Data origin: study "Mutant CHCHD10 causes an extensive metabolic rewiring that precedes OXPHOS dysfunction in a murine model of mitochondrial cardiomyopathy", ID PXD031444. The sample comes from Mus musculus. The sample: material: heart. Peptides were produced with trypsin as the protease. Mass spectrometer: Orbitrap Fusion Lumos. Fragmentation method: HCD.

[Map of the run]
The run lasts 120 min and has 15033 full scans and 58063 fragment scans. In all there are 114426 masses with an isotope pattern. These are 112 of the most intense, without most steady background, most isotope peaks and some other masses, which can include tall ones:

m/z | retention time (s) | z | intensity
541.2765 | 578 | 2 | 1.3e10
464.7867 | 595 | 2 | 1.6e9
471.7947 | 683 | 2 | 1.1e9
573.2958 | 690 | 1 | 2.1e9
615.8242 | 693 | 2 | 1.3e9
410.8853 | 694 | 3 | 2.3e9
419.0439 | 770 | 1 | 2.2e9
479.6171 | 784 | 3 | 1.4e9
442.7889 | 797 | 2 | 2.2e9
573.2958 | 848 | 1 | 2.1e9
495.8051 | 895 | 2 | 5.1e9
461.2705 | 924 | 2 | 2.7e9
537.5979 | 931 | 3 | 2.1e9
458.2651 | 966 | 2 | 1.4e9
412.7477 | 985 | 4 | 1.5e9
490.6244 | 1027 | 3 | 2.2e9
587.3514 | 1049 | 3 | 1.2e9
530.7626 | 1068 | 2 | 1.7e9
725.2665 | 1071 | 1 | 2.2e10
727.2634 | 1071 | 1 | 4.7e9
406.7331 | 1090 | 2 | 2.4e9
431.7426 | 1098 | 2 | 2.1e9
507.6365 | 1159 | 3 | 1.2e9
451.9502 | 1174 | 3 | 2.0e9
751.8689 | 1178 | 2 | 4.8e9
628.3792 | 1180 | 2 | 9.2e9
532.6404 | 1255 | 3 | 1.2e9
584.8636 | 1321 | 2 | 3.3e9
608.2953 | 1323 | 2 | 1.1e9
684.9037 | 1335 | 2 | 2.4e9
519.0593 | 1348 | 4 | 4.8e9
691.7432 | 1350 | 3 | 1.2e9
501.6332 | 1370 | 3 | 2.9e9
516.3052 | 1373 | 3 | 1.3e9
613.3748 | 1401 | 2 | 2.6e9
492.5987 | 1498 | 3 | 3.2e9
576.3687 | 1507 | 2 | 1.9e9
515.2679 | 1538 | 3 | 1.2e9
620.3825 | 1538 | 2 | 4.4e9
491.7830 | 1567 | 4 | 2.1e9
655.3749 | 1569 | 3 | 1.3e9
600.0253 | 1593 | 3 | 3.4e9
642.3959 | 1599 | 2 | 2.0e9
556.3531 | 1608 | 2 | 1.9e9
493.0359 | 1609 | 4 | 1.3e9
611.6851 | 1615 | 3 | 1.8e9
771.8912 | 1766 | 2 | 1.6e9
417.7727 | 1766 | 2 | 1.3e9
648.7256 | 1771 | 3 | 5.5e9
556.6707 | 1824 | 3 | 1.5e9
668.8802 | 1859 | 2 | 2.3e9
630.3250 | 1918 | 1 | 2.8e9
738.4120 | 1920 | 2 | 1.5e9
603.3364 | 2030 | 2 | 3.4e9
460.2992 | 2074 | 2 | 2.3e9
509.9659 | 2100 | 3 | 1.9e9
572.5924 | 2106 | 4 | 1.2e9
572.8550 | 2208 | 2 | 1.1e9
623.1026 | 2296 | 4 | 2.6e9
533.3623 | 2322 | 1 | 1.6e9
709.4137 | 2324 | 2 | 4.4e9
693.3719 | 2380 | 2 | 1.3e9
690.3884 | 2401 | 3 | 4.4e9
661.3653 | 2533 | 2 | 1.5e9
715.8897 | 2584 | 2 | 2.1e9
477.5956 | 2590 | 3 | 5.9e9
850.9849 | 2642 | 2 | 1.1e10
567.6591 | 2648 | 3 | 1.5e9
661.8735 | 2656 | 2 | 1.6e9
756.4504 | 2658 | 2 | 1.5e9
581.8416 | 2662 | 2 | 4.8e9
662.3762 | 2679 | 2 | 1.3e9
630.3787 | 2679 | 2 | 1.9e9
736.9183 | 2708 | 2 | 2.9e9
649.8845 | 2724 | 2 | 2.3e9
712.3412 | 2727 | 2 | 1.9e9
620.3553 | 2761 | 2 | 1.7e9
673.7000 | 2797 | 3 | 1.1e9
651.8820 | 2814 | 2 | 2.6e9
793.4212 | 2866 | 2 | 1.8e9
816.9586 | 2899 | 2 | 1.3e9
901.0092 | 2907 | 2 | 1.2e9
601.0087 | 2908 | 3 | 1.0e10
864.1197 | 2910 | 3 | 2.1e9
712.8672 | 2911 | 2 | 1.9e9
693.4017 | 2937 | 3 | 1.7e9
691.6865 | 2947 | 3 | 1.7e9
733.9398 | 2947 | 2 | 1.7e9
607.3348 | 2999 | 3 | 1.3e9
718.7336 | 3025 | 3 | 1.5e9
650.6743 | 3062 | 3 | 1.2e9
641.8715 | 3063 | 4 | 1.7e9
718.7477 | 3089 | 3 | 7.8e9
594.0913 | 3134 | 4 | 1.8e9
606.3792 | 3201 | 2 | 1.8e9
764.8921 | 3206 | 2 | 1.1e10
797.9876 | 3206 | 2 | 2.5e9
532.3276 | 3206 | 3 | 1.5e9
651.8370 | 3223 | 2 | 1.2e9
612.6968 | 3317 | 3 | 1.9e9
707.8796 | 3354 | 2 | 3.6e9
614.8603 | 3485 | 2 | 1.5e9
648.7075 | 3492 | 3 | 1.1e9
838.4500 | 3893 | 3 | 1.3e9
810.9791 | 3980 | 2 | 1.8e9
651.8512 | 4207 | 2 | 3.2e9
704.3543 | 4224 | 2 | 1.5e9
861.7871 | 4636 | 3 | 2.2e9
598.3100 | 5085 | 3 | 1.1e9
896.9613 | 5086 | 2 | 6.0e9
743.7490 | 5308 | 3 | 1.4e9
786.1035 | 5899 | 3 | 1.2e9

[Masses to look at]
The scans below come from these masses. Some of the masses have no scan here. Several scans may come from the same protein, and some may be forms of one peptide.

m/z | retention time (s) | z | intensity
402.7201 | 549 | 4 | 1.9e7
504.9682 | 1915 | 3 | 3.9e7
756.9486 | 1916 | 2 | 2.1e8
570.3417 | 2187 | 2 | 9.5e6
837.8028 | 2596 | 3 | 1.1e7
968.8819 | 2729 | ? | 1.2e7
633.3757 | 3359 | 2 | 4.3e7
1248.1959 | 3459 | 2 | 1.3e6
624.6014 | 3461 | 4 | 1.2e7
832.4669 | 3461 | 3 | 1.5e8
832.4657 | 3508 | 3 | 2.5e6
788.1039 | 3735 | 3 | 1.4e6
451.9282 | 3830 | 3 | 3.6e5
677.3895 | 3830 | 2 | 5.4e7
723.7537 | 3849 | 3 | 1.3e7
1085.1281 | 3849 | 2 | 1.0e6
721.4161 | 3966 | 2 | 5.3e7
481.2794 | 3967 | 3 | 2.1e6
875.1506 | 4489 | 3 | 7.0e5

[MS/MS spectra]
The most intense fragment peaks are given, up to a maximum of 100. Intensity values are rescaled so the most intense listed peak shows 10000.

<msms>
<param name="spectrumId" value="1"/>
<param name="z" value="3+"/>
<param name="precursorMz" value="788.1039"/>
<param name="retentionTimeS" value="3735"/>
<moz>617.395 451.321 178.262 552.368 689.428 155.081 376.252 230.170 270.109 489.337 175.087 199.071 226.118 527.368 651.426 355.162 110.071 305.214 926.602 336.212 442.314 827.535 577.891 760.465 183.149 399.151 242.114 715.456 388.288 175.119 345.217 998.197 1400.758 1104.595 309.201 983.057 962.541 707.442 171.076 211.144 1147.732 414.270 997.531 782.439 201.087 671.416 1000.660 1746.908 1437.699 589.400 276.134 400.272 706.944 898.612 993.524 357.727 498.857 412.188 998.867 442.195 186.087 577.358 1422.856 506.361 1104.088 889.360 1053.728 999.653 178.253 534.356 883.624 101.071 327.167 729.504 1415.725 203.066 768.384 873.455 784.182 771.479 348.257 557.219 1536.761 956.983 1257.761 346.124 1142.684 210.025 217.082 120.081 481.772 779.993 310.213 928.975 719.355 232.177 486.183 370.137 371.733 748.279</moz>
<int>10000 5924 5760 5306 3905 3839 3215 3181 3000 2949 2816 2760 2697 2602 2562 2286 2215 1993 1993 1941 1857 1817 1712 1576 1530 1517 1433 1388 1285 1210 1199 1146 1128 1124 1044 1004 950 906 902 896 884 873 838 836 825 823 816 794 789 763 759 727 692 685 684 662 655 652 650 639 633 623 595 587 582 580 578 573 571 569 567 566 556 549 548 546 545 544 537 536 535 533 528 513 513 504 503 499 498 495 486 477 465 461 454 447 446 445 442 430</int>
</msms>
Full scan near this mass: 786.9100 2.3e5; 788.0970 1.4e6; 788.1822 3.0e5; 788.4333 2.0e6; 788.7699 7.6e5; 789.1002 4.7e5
What each peak is: [(451.321, "y1 +K(+304.21)"), (552.368, "y2 +T"), (689.428, "y3 +H"), (345.217, "y3++"), (760.465, "y4 +A"), (962.541, "y5 +W(+15.99)"), (481.772, "y5++"), (768.384, "y10++"), (873.455, "y12++ +PI"), (376.252, "b1 +(+304.21)-A"), (489.337, "b2 +L"), (617.395, "b3 +Q"), (827.535, "b5 +PI"), (926.602, "b6 +V"), (1142.684, "b8 +SE"), (1400.758, "b10 +EE"), (534.356, "y2-H2O"), (671.416, "y3-H2O"), (336.212, "y3-H2O++"), (371.733, "y4-H2O++"), (928.975, "y13-NH3++"), (348.257, "a1"), (589.400, "a3"), (898.612, "a6"), (310.213, "internal PIV"), (346.124, "internal SEE"), (101.071, "immonium Q"), (110.071, "immonium H"), (305.214, "tag ion")]
Rank 1: (+304.21)-ALQPIVSEEEW(+15.99)AHTK(+304.21)
Estimated confidence: high, 90%

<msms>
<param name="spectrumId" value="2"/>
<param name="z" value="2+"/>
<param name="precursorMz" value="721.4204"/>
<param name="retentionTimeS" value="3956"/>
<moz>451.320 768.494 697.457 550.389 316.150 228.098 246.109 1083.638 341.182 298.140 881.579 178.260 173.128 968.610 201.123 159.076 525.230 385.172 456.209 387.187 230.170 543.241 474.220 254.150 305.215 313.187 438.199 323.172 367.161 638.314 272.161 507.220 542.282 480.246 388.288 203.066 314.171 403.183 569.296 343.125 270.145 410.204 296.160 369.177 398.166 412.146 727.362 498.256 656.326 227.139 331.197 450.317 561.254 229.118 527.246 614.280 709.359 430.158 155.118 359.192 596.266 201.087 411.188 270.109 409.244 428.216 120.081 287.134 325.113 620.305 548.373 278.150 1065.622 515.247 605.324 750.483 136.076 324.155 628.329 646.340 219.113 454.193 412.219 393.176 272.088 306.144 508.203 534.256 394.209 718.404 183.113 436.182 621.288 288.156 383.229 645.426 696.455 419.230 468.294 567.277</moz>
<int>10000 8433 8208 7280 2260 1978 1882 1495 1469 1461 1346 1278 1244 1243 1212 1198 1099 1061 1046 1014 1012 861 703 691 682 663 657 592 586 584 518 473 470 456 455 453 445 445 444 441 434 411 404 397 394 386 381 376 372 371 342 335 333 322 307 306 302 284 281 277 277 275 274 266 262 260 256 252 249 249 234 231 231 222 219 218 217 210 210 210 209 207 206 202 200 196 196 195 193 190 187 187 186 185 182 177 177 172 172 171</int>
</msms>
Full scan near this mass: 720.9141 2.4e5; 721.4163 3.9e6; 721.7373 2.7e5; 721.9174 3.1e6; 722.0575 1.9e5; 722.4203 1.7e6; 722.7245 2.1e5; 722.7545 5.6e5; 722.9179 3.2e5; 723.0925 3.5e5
What each peak is: [(451.320, "y1 +K(+304.21)"), (550.389, "y2 +V"), (697.457, "y3 +F"), (768.494, "y4 +A"), (881.579, "y5 +L"), (968.610, "y6 +S"), (1083.638, "y7 +D"), (159.076, "b2 +SA"), (246.109, "b3 +S"), (359.192, "b4 +I"), (474.220, "b5 +D"), (561.254, "b6 +S"), (750.483, "y4-H2O"), (1065.622, "y7-H2O"), (228.098, "b3-H2O"), (341.182, "b4-H2O"), (456.209, "b5-H2O"), (543.241, "b6-H2O"), (656.326, "b7-H2O"), (727.362, "b8-H2O"), (331.197, "a4"), (173.128, "internal SI-CO"), (183.113, "internal SI-H2O"), (201.123, "internal SI"), (203.066, "internal DS"), (219.113, "internal AF"), (229.118, "internal ID"), (254.150, "internal ASI-H2O"), (272.161, "internal ASI"), (298.140, "internal SID-H2O"), (316.150, "internal SID"), (387.187, "internal ASID"), (403.183, "internal SIDS"), (419.230, "internal SLAF"), (120.081, "immonium F"), (305.215, "tag ion")]
Rank 1: SASIDSLAFVK(+304.21)
Estimated confidence: high, 90%

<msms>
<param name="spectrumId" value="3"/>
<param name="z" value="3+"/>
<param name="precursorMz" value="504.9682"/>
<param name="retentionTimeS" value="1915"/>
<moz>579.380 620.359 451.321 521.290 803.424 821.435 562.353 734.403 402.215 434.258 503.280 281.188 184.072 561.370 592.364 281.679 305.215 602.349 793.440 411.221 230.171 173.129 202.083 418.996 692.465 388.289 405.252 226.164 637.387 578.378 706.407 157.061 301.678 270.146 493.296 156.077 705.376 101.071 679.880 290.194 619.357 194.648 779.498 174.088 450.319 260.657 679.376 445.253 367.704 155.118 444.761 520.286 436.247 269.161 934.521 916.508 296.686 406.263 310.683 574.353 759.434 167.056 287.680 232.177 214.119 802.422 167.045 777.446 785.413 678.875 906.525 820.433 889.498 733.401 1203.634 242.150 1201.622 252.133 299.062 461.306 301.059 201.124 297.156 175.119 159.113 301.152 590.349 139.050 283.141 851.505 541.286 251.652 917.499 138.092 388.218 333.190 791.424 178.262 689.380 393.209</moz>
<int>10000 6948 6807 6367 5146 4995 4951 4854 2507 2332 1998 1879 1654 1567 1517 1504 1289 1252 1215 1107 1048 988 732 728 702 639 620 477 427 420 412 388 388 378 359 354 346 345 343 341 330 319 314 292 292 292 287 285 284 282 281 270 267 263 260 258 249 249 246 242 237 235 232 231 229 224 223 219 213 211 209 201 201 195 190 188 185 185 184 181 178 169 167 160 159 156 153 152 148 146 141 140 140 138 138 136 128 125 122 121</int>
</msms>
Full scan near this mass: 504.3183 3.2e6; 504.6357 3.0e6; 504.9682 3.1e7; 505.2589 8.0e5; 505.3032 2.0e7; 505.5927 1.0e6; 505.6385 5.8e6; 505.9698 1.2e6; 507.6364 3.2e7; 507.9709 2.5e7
What each peak is: [(451.321, "y1 +K(+304.21)"), (226.164, "y1++"), (579.380, "y2 +Q"), (290.194, "y2++"), (692.465, "y3 +I"), (779.498, "y4 +S"), (434.258, "b1 +(+304.21)-E"), (521.290, "b2 +S"), (620.359, "b3 +V"), (734.403, "b4 +N"), (821.435, "b5 +S"), (934.521, "b6 +I"), (561.370, "y2-H2O"), (562.353, "y2-NH3"), (281.679, "y2-NH3++"), (503.280, "b2-H2O"), (602.349, "b3-H2O"), (803.424, "b5-H2O"), (916.508, "b6-H2O"), (917.499, "b6-NH3"), (406.263, "a1"), (493.296, "a2"), (592.364, "a3"), (706.407, "a4"), (793.440, "a5"), (906.525, "a6"), (173.129, "internal SI-CO"), (174.088, "internal NS-CO"), (184.072, "internal NS-H2O"), (201.124, "internal SI"), (202.083, "internal NS"), (214.119, "internal VN"), (242.150, "internal IQ"), (283.141, "internal SVN-H2O"), (301.152, "internal SVN"), (101.071, "immonium Q"), (305.215, "tag ion")]
Rank 1: (+304.21)-ESVNSIQK(+304.21)
Estimated confidence: very high, 99%

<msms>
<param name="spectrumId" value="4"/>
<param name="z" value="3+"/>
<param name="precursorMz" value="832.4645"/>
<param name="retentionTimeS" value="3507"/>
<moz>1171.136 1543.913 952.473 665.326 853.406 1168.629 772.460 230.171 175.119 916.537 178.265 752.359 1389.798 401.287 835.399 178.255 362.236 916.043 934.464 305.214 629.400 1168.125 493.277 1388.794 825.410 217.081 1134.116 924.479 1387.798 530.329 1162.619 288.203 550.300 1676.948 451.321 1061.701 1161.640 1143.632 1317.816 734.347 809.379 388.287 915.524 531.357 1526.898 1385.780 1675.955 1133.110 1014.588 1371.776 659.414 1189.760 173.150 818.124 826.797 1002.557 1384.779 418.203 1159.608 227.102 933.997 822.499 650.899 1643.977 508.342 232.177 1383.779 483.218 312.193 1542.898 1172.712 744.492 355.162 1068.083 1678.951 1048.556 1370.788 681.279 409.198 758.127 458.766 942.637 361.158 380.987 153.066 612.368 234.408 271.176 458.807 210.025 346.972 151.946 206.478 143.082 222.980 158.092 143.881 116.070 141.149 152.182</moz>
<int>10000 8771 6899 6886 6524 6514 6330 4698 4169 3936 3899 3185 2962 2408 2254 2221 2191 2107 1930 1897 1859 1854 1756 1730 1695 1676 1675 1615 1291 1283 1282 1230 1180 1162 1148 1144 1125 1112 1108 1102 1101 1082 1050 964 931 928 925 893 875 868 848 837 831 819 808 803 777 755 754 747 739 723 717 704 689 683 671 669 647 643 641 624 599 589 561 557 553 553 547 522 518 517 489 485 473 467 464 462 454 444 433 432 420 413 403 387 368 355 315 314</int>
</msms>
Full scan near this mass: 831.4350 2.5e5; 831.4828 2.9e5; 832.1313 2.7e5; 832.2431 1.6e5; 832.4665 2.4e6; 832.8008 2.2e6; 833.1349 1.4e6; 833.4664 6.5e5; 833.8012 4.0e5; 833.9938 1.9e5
What each peak is: [(175.119, "y1 +R"), (288.203, "y2 +L"), (401.287, "y3 +L"), (530.329, "y4 +E"), (629.400, "y5 +V"), (1061.701, "y6 +K(+304.21)"), (531.357, "y6++"), (1189.760, "y7 +Q"), (1317.816, "y8 +Q"), (659.414, "y8++"), (1543.913, "y10 +PE"), (772.460, "y10++"), (916.043, "y13++ +STV"), (362.236, "b1 +(+304.21)-G"), (493.277, "b2 +M"), (550.300, "b3 +G"), (665.326, "b4 +D"), (752.359, "b5 +S"), (853.406, "b6 +T"), (952.473, "b7 +V"), (933.997, "b12++"), (158.092, "y1-NH3"), (271.176, "y2-NH3"), (612.368, "y5-NH3"), (650.899, "y8-NH3++"), (1526.898, "y10-NH3"), (734.347, "b5-H2O"), (835.399, "b6-H2O"), (934.464, "b7-H2O"), (825.410, "a6"), (924.479, "a7"), (826.797, "p-NH3+++"), (227.102, "internal PE"), (355.162, "internal PEQ"), (483.218, "internal PEQQ"), (915.524, "internal PEQQK(+304.21)"), (1014.588, "internal PEQQK(+304.21)V"), (305.214, "tag ion"), (916.537, "y13++ iso1")]
Rank 1: (+304.21)-GMGDSTVPEQQK(+304.21)VELLR
Estimated confidence: very high, 99%

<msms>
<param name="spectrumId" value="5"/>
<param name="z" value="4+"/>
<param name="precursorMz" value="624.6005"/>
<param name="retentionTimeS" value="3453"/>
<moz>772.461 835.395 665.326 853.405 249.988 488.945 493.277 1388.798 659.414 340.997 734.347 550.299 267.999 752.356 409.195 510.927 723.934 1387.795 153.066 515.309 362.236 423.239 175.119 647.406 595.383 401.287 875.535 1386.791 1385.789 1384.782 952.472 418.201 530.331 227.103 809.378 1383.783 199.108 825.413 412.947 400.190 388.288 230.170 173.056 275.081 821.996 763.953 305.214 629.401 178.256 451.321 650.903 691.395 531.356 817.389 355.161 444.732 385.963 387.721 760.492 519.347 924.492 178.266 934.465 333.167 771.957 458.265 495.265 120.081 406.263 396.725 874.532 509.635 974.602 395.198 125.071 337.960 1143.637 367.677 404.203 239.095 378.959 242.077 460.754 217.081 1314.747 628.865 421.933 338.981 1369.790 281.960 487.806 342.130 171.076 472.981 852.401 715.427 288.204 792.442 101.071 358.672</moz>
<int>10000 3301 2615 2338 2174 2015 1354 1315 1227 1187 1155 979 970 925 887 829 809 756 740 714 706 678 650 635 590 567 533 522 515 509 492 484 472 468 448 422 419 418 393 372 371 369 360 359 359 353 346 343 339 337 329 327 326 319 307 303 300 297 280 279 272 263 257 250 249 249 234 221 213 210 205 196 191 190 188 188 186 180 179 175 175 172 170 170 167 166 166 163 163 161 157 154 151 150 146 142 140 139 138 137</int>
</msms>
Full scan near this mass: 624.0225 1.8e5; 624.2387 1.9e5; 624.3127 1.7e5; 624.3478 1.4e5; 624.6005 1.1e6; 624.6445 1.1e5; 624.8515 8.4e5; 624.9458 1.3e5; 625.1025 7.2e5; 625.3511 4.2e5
Same neutral mass as scan 4, at another charge. Shared peaks include scan 4's y1, y2, y3, y4, y5, y6++, y8++ and y10++.
What each peak is: [(175.119, "y1 +R"), (288.204, "y2 +L"), (401.287, "y3 +L"), (530.331, "y4 +E"), (629.401, "y5 +V"), (531.356, "y6++ +K(+304.21)"), (595.383, "y7++ +Q"), (659.414, "y8++ +Q"), (723.934, "y9++ +E"), (772.461, "y10++ +P"), (515.309, "y10+++"), (821.996, "y11++ +V"), (362.236, "b1 +(+304.21)-G"), (493.277, "b2 +M"), (550.299, "b3 +G"), (665.326, "b4 +D"), (752.356, "b5 +S"), (853.405, "b6 +T"), (952.472, "b7 +V"), (650.903, "y8-NH3++"), (715.427, "y9-NH3++"), (763.953, "y10-NH3++"), (734.347, "b5-H2O"), (835.395, "b6-H2O"), (934.465, "b7-H2O"), (825.413, "a6"), (173.056, "internal GD"), (199.108, "internal PE-CO"), (227.103, "internal PE"), (355.161, "internal PEQ"), (101.071, "immonium Q"), (305.214, "tag ion")]
Rank 1: (+304.21)-GMGDSTVPEQQK(+304.21)VELLR
Estimated confidence: very high, 99%

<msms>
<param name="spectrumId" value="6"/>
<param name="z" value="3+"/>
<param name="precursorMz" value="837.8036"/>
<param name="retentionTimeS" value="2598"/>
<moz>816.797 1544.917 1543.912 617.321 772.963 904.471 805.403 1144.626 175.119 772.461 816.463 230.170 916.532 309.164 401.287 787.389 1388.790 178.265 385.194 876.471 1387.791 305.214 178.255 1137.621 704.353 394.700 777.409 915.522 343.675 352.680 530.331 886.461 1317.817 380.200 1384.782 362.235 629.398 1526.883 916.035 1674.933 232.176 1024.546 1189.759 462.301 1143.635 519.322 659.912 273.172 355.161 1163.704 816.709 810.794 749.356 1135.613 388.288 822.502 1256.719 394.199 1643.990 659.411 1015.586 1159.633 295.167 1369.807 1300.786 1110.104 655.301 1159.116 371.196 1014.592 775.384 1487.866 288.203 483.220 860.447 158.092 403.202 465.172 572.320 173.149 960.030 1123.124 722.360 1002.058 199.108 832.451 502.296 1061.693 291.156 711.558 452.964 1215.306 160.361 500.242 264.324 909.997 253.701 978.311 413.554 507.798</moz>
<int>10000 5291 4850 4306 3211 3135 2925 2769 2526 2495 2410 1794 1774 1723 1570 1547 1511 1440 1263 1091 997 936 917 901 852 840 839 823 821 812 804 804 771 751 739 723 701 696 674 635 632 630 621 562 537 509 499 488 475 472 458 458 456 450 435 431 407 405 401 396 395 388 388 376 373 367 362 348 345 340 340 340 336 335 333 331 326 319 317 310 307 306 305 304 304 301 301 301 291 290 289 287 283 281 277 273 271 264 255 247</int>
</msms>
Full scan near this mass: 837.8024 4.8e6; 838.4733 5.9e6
Against scan 5, the neutral mass is about 16.02 Da heavier. The peaks in common include scan 5's b1, y1, y2, y3, y4, y5, y8++ and y10++.
What each peak is: [(175.119, "y1 +R"), (288.203, "y2 +L"), (401.287, "y3 +L"), (530.331, "y4 +E"), (629.398, "y5 +V"), (1061.693, "y6 +K(+304.21)"), (1189.759, "y7 +Q"), (1317.817, "y8 +Q"), (659.411, "y8++"), (1543.912, "y10 +PE"), (772.461, "y10++"), (916.035, "y13++ +STV"), (1002.058, "y15++ +GD"), (362.235, "b1 +(+304.21)-G"), (158.092, "y1-NH3"), (1300.786, "y8-NH3"), (1526.883, "y10-NH3"), (502.296, "b3-CH4SO"), (617.321, "b4-CH4SO"), (704.353, "b5-CH4SO"), (805.403, "b6-CH4SO"), (904.471, "b7-CH4SO"), (816.463, "p-CH4SO+++"), (305.214, "tag ion"), (659.912, "y8++ iso1"), (772.963, "y10++ iso1"), (1544.917, "y10 iso1")]
Rank 1: (+304.21)-GM(+15.99)GDSTVPEQQK(+304.21)VELLR
Estimated confidence: high, 90%

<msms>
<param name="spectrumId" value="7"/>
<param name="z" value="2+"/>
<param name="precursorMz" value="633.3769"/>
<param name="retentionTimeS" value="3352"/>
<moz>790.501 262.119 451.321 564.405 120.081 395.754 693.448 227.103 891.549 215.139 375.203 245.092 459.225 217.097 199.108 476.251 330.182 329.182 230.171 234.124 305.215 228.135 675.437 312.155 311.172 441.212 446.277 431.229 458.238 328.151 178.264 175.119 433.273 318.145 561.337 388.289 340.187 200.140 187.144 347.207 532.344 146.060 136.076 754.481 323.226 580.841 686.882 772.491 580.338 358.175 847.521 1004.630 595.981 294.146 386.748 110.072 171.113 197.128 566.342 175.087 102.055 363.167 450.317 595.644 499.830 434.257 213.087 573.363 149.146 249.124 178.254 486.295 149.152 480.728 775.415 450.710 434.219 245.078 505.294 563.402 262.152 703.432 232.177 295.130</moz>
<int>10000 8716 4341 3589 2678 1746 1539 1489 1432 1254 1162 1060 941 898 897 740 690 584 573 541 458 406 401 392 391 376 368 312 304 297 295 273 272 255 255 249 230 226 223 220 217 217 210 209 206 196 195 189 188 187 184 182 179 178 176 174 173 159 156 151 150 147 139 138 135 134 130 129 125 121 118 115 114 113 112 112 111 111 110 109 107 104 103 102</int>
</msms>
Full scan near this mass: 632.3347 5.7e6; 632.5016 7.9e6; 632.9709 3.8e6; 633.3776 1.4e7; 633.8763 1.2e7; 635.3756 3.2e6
What each peak is: [(451.321, "y1 +K(+304.21)"), (564.405, "y2 +I"), (693.448, "y3 +E"), (790.501, "y4 +P"), (395.754, "y4++"), (891.549, "y5 +T"), (446.277, "y5++"), (1004.630, "y6 +I"), (262.119, "b2 +FN"), (375.203, "b3 +I"), (476.251, "b4 +T"), (675.437, "y3-H2O"), (772.491, "y4-H2O"), (386.748, "y4-H2O++"), (245.092, "b2-NH3"), (358.175, "b3-NH3"), (458.238, "b4-H2O"), (459.225, "b4-NH3"), (234.124, "a2"), (347.207, "a3"), (171.113, "internal TP-CO"), (187.144, "internal IT-CO"), (197.128, "internal IT-H2O"), (199.108, "internal TP"), (200.140, "internal NI-CO"), (215.139, "internal IT"), (227.103, "internal PE"), (228.135, "internal NI"), (311.172, "internal NIT-H2O"), (328.151, "internal TPE"), (329.182, "internal NIT"), (340.187, "internal PEI"), (102.055, "immonium E"), (120.081, "immonium F"), (305.215, "tag ion")]
Rank 1: FNITPEIK(+304.21)
Estimated confidence: very high, 99%

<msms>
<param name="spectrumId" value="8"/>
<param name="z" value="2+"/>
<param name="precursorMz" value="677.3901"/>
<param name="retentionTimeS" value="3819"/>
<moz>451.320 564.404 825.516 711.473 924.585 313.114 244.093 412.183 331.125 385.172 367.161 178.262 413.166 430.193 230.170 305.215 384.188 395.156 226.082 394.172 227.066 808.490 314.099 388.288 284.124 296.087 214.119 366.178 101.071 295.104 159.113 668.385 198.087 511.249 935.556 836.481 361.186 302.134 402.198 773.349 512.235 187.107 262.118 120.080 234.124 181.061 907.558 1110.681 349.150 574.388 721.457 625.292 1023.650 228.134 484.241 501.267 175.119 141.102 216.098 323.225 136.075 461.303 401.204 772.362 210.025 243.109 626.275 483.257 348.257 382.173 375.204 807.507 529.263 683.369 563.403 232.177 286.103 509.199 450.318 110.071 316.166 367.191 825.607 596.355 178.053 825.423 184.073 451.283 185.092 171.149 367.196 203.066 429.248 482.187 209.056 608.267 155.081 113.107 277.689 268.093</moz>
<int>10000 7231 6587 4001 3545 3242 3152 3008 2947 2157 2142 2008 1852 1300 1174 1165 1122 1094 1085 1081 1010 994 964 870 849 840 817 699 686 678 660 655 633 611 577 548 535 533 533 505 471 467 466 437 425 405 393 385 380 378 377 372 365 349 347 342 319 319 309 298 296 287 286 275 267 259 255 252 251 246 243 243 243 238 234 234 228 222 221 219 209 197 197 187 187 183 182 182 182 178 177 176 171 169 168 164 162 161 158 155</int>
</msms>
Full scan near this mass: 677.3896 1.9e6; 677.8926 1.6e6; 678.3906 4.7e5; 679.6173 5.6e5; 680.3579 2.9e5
What each peak is: [(451.320, "y1 +K(+304.21)"), (564.404, "y2 +L"), (711.473, "y3 +F"), (825.516, "y4 +N"), (924.585, "y5 +V"), (1023.650, "y6 +V"), (1110.681, "y7 +S"), (244.093, "b2 +QD"), (331.125, "b3 +S"), (430.193, "b4 +V"), (529.263, "b5 +V"), (807.507, "y4-H2O"), (808.490, "y4-NH3"), (907.558, "y5-NH3"), (226.082, "b2-H2O"), (227.066, "b2-NH3"), (313.114, "b3-H2O"), (314.099, "b3-NH3"), (412.183, "b4-H2O"), (413.166, "b4-NH3"), (511.249, "b5-H2O"), (512.235, "b5-NH3"), (625.292, "b6-H2O"), (626.275, "b6-NH3"), (772.362, "b7-H2O"), (773.349, "b7-NH3"), (101.071, "a1"), (216.098, "a2"), (402.198, "a4"), (501.267, "a5"), (668.385, "p-H2O++"), (159.113, "internal SV-CO"), (187.107, "internal SV"), (203.066, "internal DS"), (214.119, "internal VN"), (234.124, "internal NF-CO"), (262.118, "internal NF"), (284.124, "internal DSV-H2O"), (302.134, "internal DSV"), (361.186, "internal VNF"), (375.204, "internal NFL"), (401.204, "internal DSVV"), (120.080, "immonium F"), (305.215, "tag ion")]
Rank 1: QDSVVNFLK(+304.21)
Estimated confidence: very high, 99%

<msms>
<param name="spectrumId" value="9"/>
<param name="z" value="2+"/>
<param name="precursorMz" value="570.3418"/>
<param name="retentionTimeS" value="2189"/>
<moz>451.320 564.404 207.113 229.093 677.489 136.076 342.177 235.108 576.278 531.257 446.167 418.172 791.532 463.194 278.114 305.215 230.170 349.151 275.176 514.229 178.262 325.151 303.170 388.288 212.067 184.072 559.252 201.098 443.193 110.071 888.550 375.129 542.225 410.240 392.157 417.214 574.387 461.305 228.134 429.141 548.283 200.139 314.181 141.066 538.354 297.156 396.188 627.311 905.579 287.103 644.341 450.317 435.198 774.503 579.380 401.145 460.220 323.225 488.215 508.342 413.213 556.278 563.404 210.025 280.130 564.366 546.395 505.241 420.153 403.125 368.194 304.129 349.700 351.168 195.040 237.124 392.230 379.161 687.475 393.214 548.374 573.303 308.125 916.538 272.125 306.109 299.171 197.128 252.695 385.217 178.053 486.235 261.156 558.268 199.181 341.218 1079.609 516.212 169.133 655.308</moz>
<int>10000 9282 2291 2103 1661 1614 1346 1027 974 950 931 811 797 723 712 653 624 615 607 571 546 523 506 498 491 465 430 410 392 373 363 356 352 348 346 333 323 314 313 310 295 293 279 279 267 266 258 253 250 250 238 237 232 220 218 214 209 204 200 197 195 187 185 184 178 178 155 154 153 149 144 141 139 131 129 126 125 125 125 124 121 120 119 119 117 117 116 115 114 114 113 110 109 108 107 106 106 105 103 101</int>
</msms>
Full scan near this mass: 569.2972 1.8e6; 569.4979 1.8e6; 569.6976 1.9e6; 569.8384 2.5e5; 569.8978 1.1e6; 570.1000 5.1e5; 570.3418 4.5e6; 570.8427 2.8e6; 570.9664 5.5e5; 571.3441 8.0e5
What each peak is: [(451.320, "y1 +K(+304.21)"), (564.404, "y2 +I"), (677.489, "y3 +L"), (791.532, "y4 +N"), (905.579, "y5 +N"), (235.108, "b2 +AY"), (349.151, "b3 +N"), (463.194, "b4 +N"), (576.278, "b5 +L"), (546.395, "y2-H2O"), (774.503, "y4-NH3"), (888.550, "y5-NH3"), (446.167, "b4-NH3"), (558.268, "b5-H2O"), (559.252, "b5-NH3"), (207.113, "a2"), (435.198, "a4"), (548.283, "a5"), (200.139, "internal NL-CO"), (201.098, "internal NN-CO"), (228.134, "internal NL"), (229.093, "internal NN"), (278.114, "internal YN"), (341.218, "internal NLI"), (342.177, "internal NNL"), (392.157, "internal YNN"), (505.241, "internal YNNL"), (136.076, "immonium Y"), (305.215, "tag ion")]
Rank 1: AYNNLIK(+304.21)
Estimated confidence: high, 95%

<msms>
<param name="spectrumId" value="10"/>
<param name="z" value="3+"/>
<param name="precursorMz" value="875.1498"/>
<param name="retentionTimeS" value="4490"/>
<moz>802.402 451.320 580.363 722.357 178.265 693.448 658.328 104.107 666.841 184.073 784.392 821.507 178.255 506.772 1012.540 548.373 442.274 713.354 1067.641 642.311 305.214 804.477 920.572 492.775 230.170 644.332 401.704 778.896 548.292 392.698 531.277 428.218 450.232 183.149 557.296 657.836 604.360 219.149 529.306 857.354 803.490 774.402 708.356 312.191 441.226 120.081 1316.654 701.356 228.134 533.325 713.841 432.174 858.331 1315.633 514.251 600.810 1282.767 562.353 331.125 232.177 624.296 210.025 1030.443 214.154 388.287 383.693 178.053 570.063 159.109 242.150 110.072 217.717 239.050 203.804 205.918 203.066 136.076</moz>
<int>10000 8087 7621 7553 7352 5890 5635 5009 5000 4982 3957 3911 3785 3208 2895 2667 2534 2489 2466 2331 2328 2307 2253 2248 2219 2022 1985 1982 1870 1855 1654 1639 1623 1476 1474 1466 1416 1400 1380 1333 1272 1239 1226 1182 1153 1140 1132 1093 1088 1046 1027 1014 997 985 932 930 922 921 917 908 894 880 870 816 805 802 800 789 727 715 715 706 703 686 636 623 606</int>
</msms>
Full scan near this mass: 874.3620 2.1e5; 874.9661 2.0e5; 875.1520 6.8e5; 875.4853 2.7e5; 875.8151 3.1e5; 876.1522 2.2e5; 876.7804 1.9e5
What each peak is: [(451.320, "y1 +K(+304.21)"), (580.363, "y2 +E"), (693.448, "y3 +L"), (821.507, "y4 +Q"), (920.572, "y5 +V"), (1067.641, "y6 +F"), (442.274, "b1 +(+304.21)-H"), (529.306, "b2 +S"), (644.332, "b3 +D"), (701.356, "b4 +G"), (802.402, "b5 +T"), (401.704, "b5++"), (450.232, "b6++ +P"), (1012.540, "b7 +L"), (506.772, "b7++"), (557.296, "b8++ +T"), (600.810, "b9++ +S"), (1315.633, "b10 +D"), (658.328, "b10++"), (722.357, "b11++ +Q"), (778.896, "b12++ +I"), (562.353, "y2-H2O"), (803.490, "y4-H2O"), (804.477, "y4-NH3"), (784.392, "b5-H2O"), (392.698, "b5-H2O++"), (441.226, "b6-H2O++"), (548.292, "b8-H2O++"), (713.354, "b11-H2O++"), (713.841, "b11-NH3++"), (774.402, "a5"), (203.066, "internal SD"), (214.154, "internal QI-CO"), (228.134, "internal VQ"), (242.150, "internal QI"), (312.191, "internal TPL"), (331.125, "internal SDQ"), (432.174, "internal TSDQ"), (514.251, "internal PLTSD"), (642.311, "internal PLTSDQ"), (110.072, "immonium H"), (120.081, "immonium F"), (305.214, "tag ion")]
Rank 1: (+304.21)-HSDGTPLTSDQIFVQLEK(+304.21)
Estimated confidence: very high, 99%

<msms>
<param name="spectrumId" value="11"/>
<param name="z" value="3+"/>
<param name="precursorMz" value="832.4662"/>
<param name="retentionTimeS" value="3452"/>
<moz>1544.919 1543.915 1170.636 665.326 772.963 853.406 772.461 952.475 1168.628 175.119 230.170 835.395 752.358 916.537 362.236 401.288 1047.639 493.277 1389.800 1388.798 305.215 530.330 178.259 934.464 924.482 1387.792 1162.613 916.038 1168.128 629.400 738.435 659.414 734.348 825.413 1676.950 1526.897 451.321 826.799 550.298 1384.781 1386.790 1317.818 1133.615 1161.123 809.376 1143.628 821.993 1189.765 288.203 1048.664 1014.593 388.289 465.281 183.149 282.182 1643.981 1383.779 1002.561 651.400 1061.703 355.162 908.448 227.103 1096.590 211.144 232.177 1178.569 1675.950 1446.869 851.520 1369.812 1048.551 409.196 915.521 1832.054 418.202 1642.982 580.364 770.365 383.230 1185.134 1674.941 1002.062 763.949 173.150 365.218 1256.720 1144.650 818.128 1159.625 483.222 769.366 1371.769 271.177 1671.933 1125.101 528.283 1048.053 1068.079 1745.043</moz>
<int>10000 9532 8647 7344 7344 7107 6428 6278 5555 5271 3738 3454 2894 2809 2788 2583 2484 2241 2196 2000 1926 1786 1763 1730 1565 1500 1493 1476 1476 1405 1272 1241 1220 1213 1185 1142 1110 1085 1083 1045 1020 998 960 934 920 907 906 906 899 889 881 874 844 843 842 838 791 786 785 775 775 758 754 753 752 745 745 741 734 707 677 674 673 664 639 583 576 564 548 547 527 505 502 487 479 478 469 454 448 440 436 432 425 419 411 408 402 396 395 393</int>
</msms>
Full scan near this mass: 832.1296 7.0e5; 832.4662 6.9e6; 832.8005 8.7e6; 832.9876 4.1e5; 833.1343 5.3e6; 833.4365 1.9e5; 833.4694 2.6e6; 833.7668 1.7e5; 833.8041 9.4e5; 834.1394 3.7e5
Same neutral mass as scan 5, in a different charge state and at about the same time. The peaks in common include that scan's y1, y2, y3, y4, y5, y8++, y10++ and y11++.
What each peak is: [(175.119, "y1 +R"), (288.203, "y2 +L"), (401.288, "y3 +L"), (530.330, "y4 +E"), (629.400, "y5 +V"), (1061.703, "y6 +K(+304.21)"), (1189.765, "y7 +Q"), (1317.818, "y8 +Q"), (659.414, "y8++"), (1446.869, "y9 +E"), (1543.915, "y10 +P"), (772.461, "y10++"), (1642.982, "y11 +V"), (821.993, "y11++"), (916.038, "y13++ +ST"), (1002.062, "y15++ +GD"), (362.236, "b1 +(+304.21)-G"), (493.277, "b2 +M"), (550.298, "b3 +G"), (665.326, "b4 +D"), (752.358, "b5 +S"), (853.406, "b6 +T"), (952.475, "b7 +V"), (1178.569, "b9 +PE"), (1048.053, "b14++"), (271.177, "y2-NH3"), (1526.897, "y10-NH3"), (763.949, "y10-NH3++"), (734.348, "b5-H2O"), (835.395, "b6-H2O"), (934.464, "b7-H2O"), (465.281, "a2"), (825.413, "a6"), (924.482, "a7"), (227.103, "internal PE"), (355.162, "internal PEQ"), (483.222, "internal PEQQ"), (915.521, "internal PEQQK(+304.21)"), (1014.593, "internal PEQQK(+304.21)V"), (305.215, "tag ion"), (772.963, "y10++ iso1"), (916.537, "y13++ iso1"), (1002.561, "y15++ iso1"), (1048.551, "b14++ iso1"), (1544.919, "y10 iso1"), (1643.981, "y11 iso1")]
Rank 1: (+304.21)-GMGDSTVPEQQK(+304.21)VELLR
Estimated confidence: very high, 99%

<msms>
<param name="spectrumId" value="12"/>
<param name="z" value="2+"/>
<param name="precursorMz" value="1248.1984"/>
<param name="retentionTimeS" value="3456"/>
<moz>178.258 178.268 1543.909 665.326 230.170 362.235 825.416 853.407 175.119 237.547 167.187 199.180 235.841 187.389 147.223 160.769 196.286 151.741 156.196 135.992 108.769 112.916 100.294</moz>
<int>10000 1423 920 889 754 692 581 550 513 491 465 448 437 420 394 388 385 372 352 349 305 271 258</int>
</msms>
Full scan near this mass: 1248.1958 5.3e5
Same neutral mass as scan 11, at another charge and at about the same time. The peaks in common include scan 11's b1, b4, b6, y1 and y10.
What each peak is: [(175.119, "y1 +R"), (1543.909, "y10"), (362.235, "b1 +(+304.21)-G"), (665.326, "b4 +MGD"), (853.407, "b6 +ST")]
Rank 1: (+304.21)-GMGDSTVPEQQK(+304.21)VELLR
Estimated confidence: high, 90%

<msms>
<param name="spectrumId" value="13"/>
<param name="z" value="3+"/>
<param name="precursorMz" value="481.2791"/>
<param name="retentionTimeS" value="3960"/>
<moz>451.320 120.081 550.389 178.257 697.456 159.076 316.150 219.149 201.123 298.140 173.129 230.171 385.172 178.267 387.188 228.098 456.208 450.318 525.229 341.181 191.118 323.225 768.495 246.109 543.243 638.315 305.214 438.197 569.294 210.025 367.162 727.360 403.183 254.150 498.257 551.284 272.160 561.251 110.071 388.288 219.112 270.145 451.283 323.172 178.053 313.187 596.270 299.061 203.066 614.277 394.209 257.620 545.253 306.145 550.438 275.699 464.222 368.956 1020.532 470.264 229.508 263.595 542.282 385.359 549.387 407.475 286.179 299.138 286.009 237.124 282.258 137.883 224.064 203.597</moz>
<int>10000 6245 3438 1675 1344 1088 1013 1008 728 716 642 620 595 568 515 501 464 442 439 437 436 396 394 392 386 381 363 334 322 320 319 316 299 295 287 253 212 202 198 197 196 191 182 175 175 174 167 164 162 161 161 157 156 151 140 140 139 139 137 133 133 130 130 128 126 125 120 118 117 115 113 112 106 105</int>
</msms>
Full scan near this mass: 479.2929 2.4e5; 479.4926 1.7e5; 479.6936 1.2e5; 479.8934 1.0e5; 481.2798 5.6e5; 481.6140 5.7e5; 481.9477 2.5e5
Same neutral mass as scan 2, in a different charge state and at about the same time. The peaks in common include that scan's b2, b3, b6, y1, y2, y3 and y4.
What each peak is: [(451.320, "y1 +K(+304.21)"), (550.389, "y2 +V"), (275.699, "y2++"), (697.456, "y3 +F"), (768.495, "y4 +A"), (159.076, "b2 +SA"), (246.109, "b3 +S"), (561.251, "b6 +IDS"), (228.098, "b3-H2O"), (341.181, "b4-H2O"), (456.208, "b5-H2O"), (543.243, "b6-H2O"), (727.360, "b8-H2O"), (173.129, "internal SI-CO"), (191.118, "internal AF-CO"), (201.123, "internal SI"), (203.066, "internal DS"), (219.112, "internal AF"), (254.150, "internal ASI-H2O"), (272.160, "internal ASI"), (298.140, "internal SID-H2O"), (316.150, "internal SID"), (387.188, "internal ASID"), (403.183, "internal SIDS"), (120.081, "immonium F"), (305.214, "tag ion")]
Rank 1: SASIDSLAFVK(+304.21)
Estimated confidence: very high, 99%

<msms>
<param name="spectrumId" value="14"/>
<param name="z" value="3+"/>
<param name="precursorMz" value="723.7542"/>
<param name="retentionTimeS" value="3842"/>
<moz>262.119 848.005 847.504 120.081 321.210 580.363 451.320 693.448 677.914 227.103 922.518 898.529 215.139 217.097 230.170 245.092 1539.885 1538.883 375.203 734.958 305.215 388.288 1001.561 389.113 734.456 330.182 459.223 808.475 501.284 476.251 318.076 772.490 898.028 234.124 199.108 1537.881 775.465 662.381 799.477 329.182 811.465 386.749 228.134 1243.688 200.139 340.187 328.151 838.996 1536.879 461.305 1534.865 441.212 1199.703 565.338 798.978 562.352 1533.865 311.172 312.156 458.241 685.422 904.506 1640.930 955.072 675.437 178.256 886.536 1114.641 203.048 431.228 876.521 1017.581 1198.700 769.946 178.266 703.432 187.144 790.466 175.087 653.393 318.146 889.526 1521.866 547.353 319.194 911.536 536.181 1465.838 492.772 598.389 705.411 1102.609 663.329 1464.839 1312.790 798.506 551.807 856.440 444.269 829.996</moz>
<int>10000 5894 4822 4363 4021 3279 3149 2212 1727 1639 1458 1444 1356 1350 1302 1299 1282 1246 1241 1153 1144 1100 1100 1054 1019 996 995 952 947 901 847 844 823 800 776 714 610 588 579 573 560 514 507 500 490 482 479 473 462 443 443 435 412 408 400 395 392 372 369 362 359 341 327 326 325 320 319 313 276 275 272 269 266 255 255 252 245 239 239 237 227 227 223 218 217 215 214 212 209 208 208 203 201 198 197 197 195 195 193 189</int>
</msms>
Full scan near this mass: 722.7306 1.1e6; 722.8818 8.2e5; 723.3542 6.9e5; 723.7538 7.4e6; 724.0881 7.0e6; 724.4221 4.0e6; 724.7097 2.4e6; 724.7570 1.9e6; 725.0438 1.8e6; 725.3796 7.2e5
Relative to scan 7, this peptide measures about 903.50 Da heavier. Shared peaks include that scan's b2, b3, b4 and y1. Shifted by that mass, divided by the ion's charge: that scan's y4++ to 847.504 (y9++ here), y5++ to 898.028 (y10++ here).
What each peak is: [(451.320, "y1 +K(+304.21)"), (580.363, "y2 +E"), (693.448, "y3 +I"), (808.475, "y4 +D"), (922.518, "y5 +N"), (677.914, "y6++ +K(+304.21)"), (734.456, "y7++ +I"), (798.978, "y8++ +E"), (847.504, "y9++ +P"), (898.028, "y10++ +T"), (262.119, "b2 +FN"), (375.203, "b3 +I"), (476.251, "b4 +T"), (562.352, "y2-H2O"), (675.437, "y3-H2O"), (790.466, "y4-H2O"), (904.506, "y5-H2O"), (838.996, "y9-NH3++"), (245.092, "b2-NH3"), (458.241, "b4-H2O"), (459.223, "b4-NH3"), (234.124, "a2"), (187.144, "internal IT-CO"), (199.108, "internal TP"), (200.139, "internal NI-CO"), (215.139, "internal IT"), (227.103, "internal PE"), (228.134, "internal NI"), (311.172, "internal NIT-H2O"), (328.151, "internal TPE"), (329.182, "internal NIT"), (340.187, "internal PEI"), (547.353, "internal K(+304.21)N"), (662.381, "internal K(+304.21)ND"), (772.490, "internal PEIK(+304.21)"), (775.465, "internal IK(+304.21)ND"), (886.536, "internal PEIK(+304.21)N"), (1001.561, "internal PEIK(+304.21)ND"), (120.081, "immonium F"), (305.215, "tag ion"), (734.958, "y7++ iso1"), (799.477, "y8++ iso1"), (848.005, "y9++ iso1"), (898.529, "y10++ iso1")]
Rank 1: FNITPEIK(+304.21)NDIEK(+304.21)
Estimated confidence: very high, 99%

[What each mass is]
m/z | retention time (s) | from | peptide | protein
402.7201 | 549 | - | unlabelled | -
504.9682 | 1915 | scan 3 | (+304.21)-ESVNSIQK(+304.21) | Crat
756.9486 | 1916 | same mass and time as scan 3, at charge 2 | (+304.21)-ESVNSIQK(+304.21) | Crat
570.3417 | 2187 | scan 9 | AYNNLIK(+304.21) | Crat
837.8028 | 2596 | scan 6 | (+304.21)-GM(+15.99)GDSTVPEQQK(+304.21)VELLR | Crat
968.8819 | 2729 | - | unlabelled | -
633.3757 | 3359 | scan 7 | FNITPEIK(+304.21) | Crat
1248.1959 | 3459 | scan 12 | (+304.21)-GMGDSTVPEQQK(+304.21)VELLR | Crat
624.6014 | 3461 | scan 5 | (+304.21)-GMGDSTVPEQQK(+304.21)VELLR | Crat
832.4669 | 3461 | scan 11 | (+304.21)-GMGDSTVPEQQK(+304.21)VELLR | Crat
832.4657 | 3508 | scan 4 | (+304.21)-GMGDSTVPEQQK(+304.21)VELLR | Crat
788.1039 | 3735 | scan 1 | (+304.21)-ALQPIVSEEEW(+15.99)AHTK(+304.21) | Crat
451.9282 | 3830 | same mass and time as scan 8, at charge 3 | QDSVVNFLK(+304.21) | Crat
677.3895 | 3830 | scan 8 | QDSVVNFLK(+304.21) | Crat
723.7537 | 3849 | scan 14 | FNITPEIK(+304.21)NDIEK(+304.21) | Crat
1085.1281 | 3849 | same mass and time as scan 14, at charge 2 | FNITPEIK(+304.21)NDIEK(+304.21) | Crat
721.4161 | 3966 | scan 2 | SASIDSLAFVK(+304.21) | Crat
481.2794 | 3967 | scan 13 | SASIDSLAFVK(+304.21) | Crat
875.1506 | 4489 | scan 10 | (+304.21)-HSDGTPLTSDQIFVQLEK(+304.21) | Crat

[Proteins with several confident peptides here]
- Scans 1, 2, 3, 4, 5, 6, 7, 8, 9, 10, 11, 12, 13 and 14: 9 peptides of Carnitine O-acetyltransferase (Crat, P47934). These scans cover residues 53-67, 187-195, 218-235, 262-268, 274-281, 383-395 and 470-497 of its 626 residues.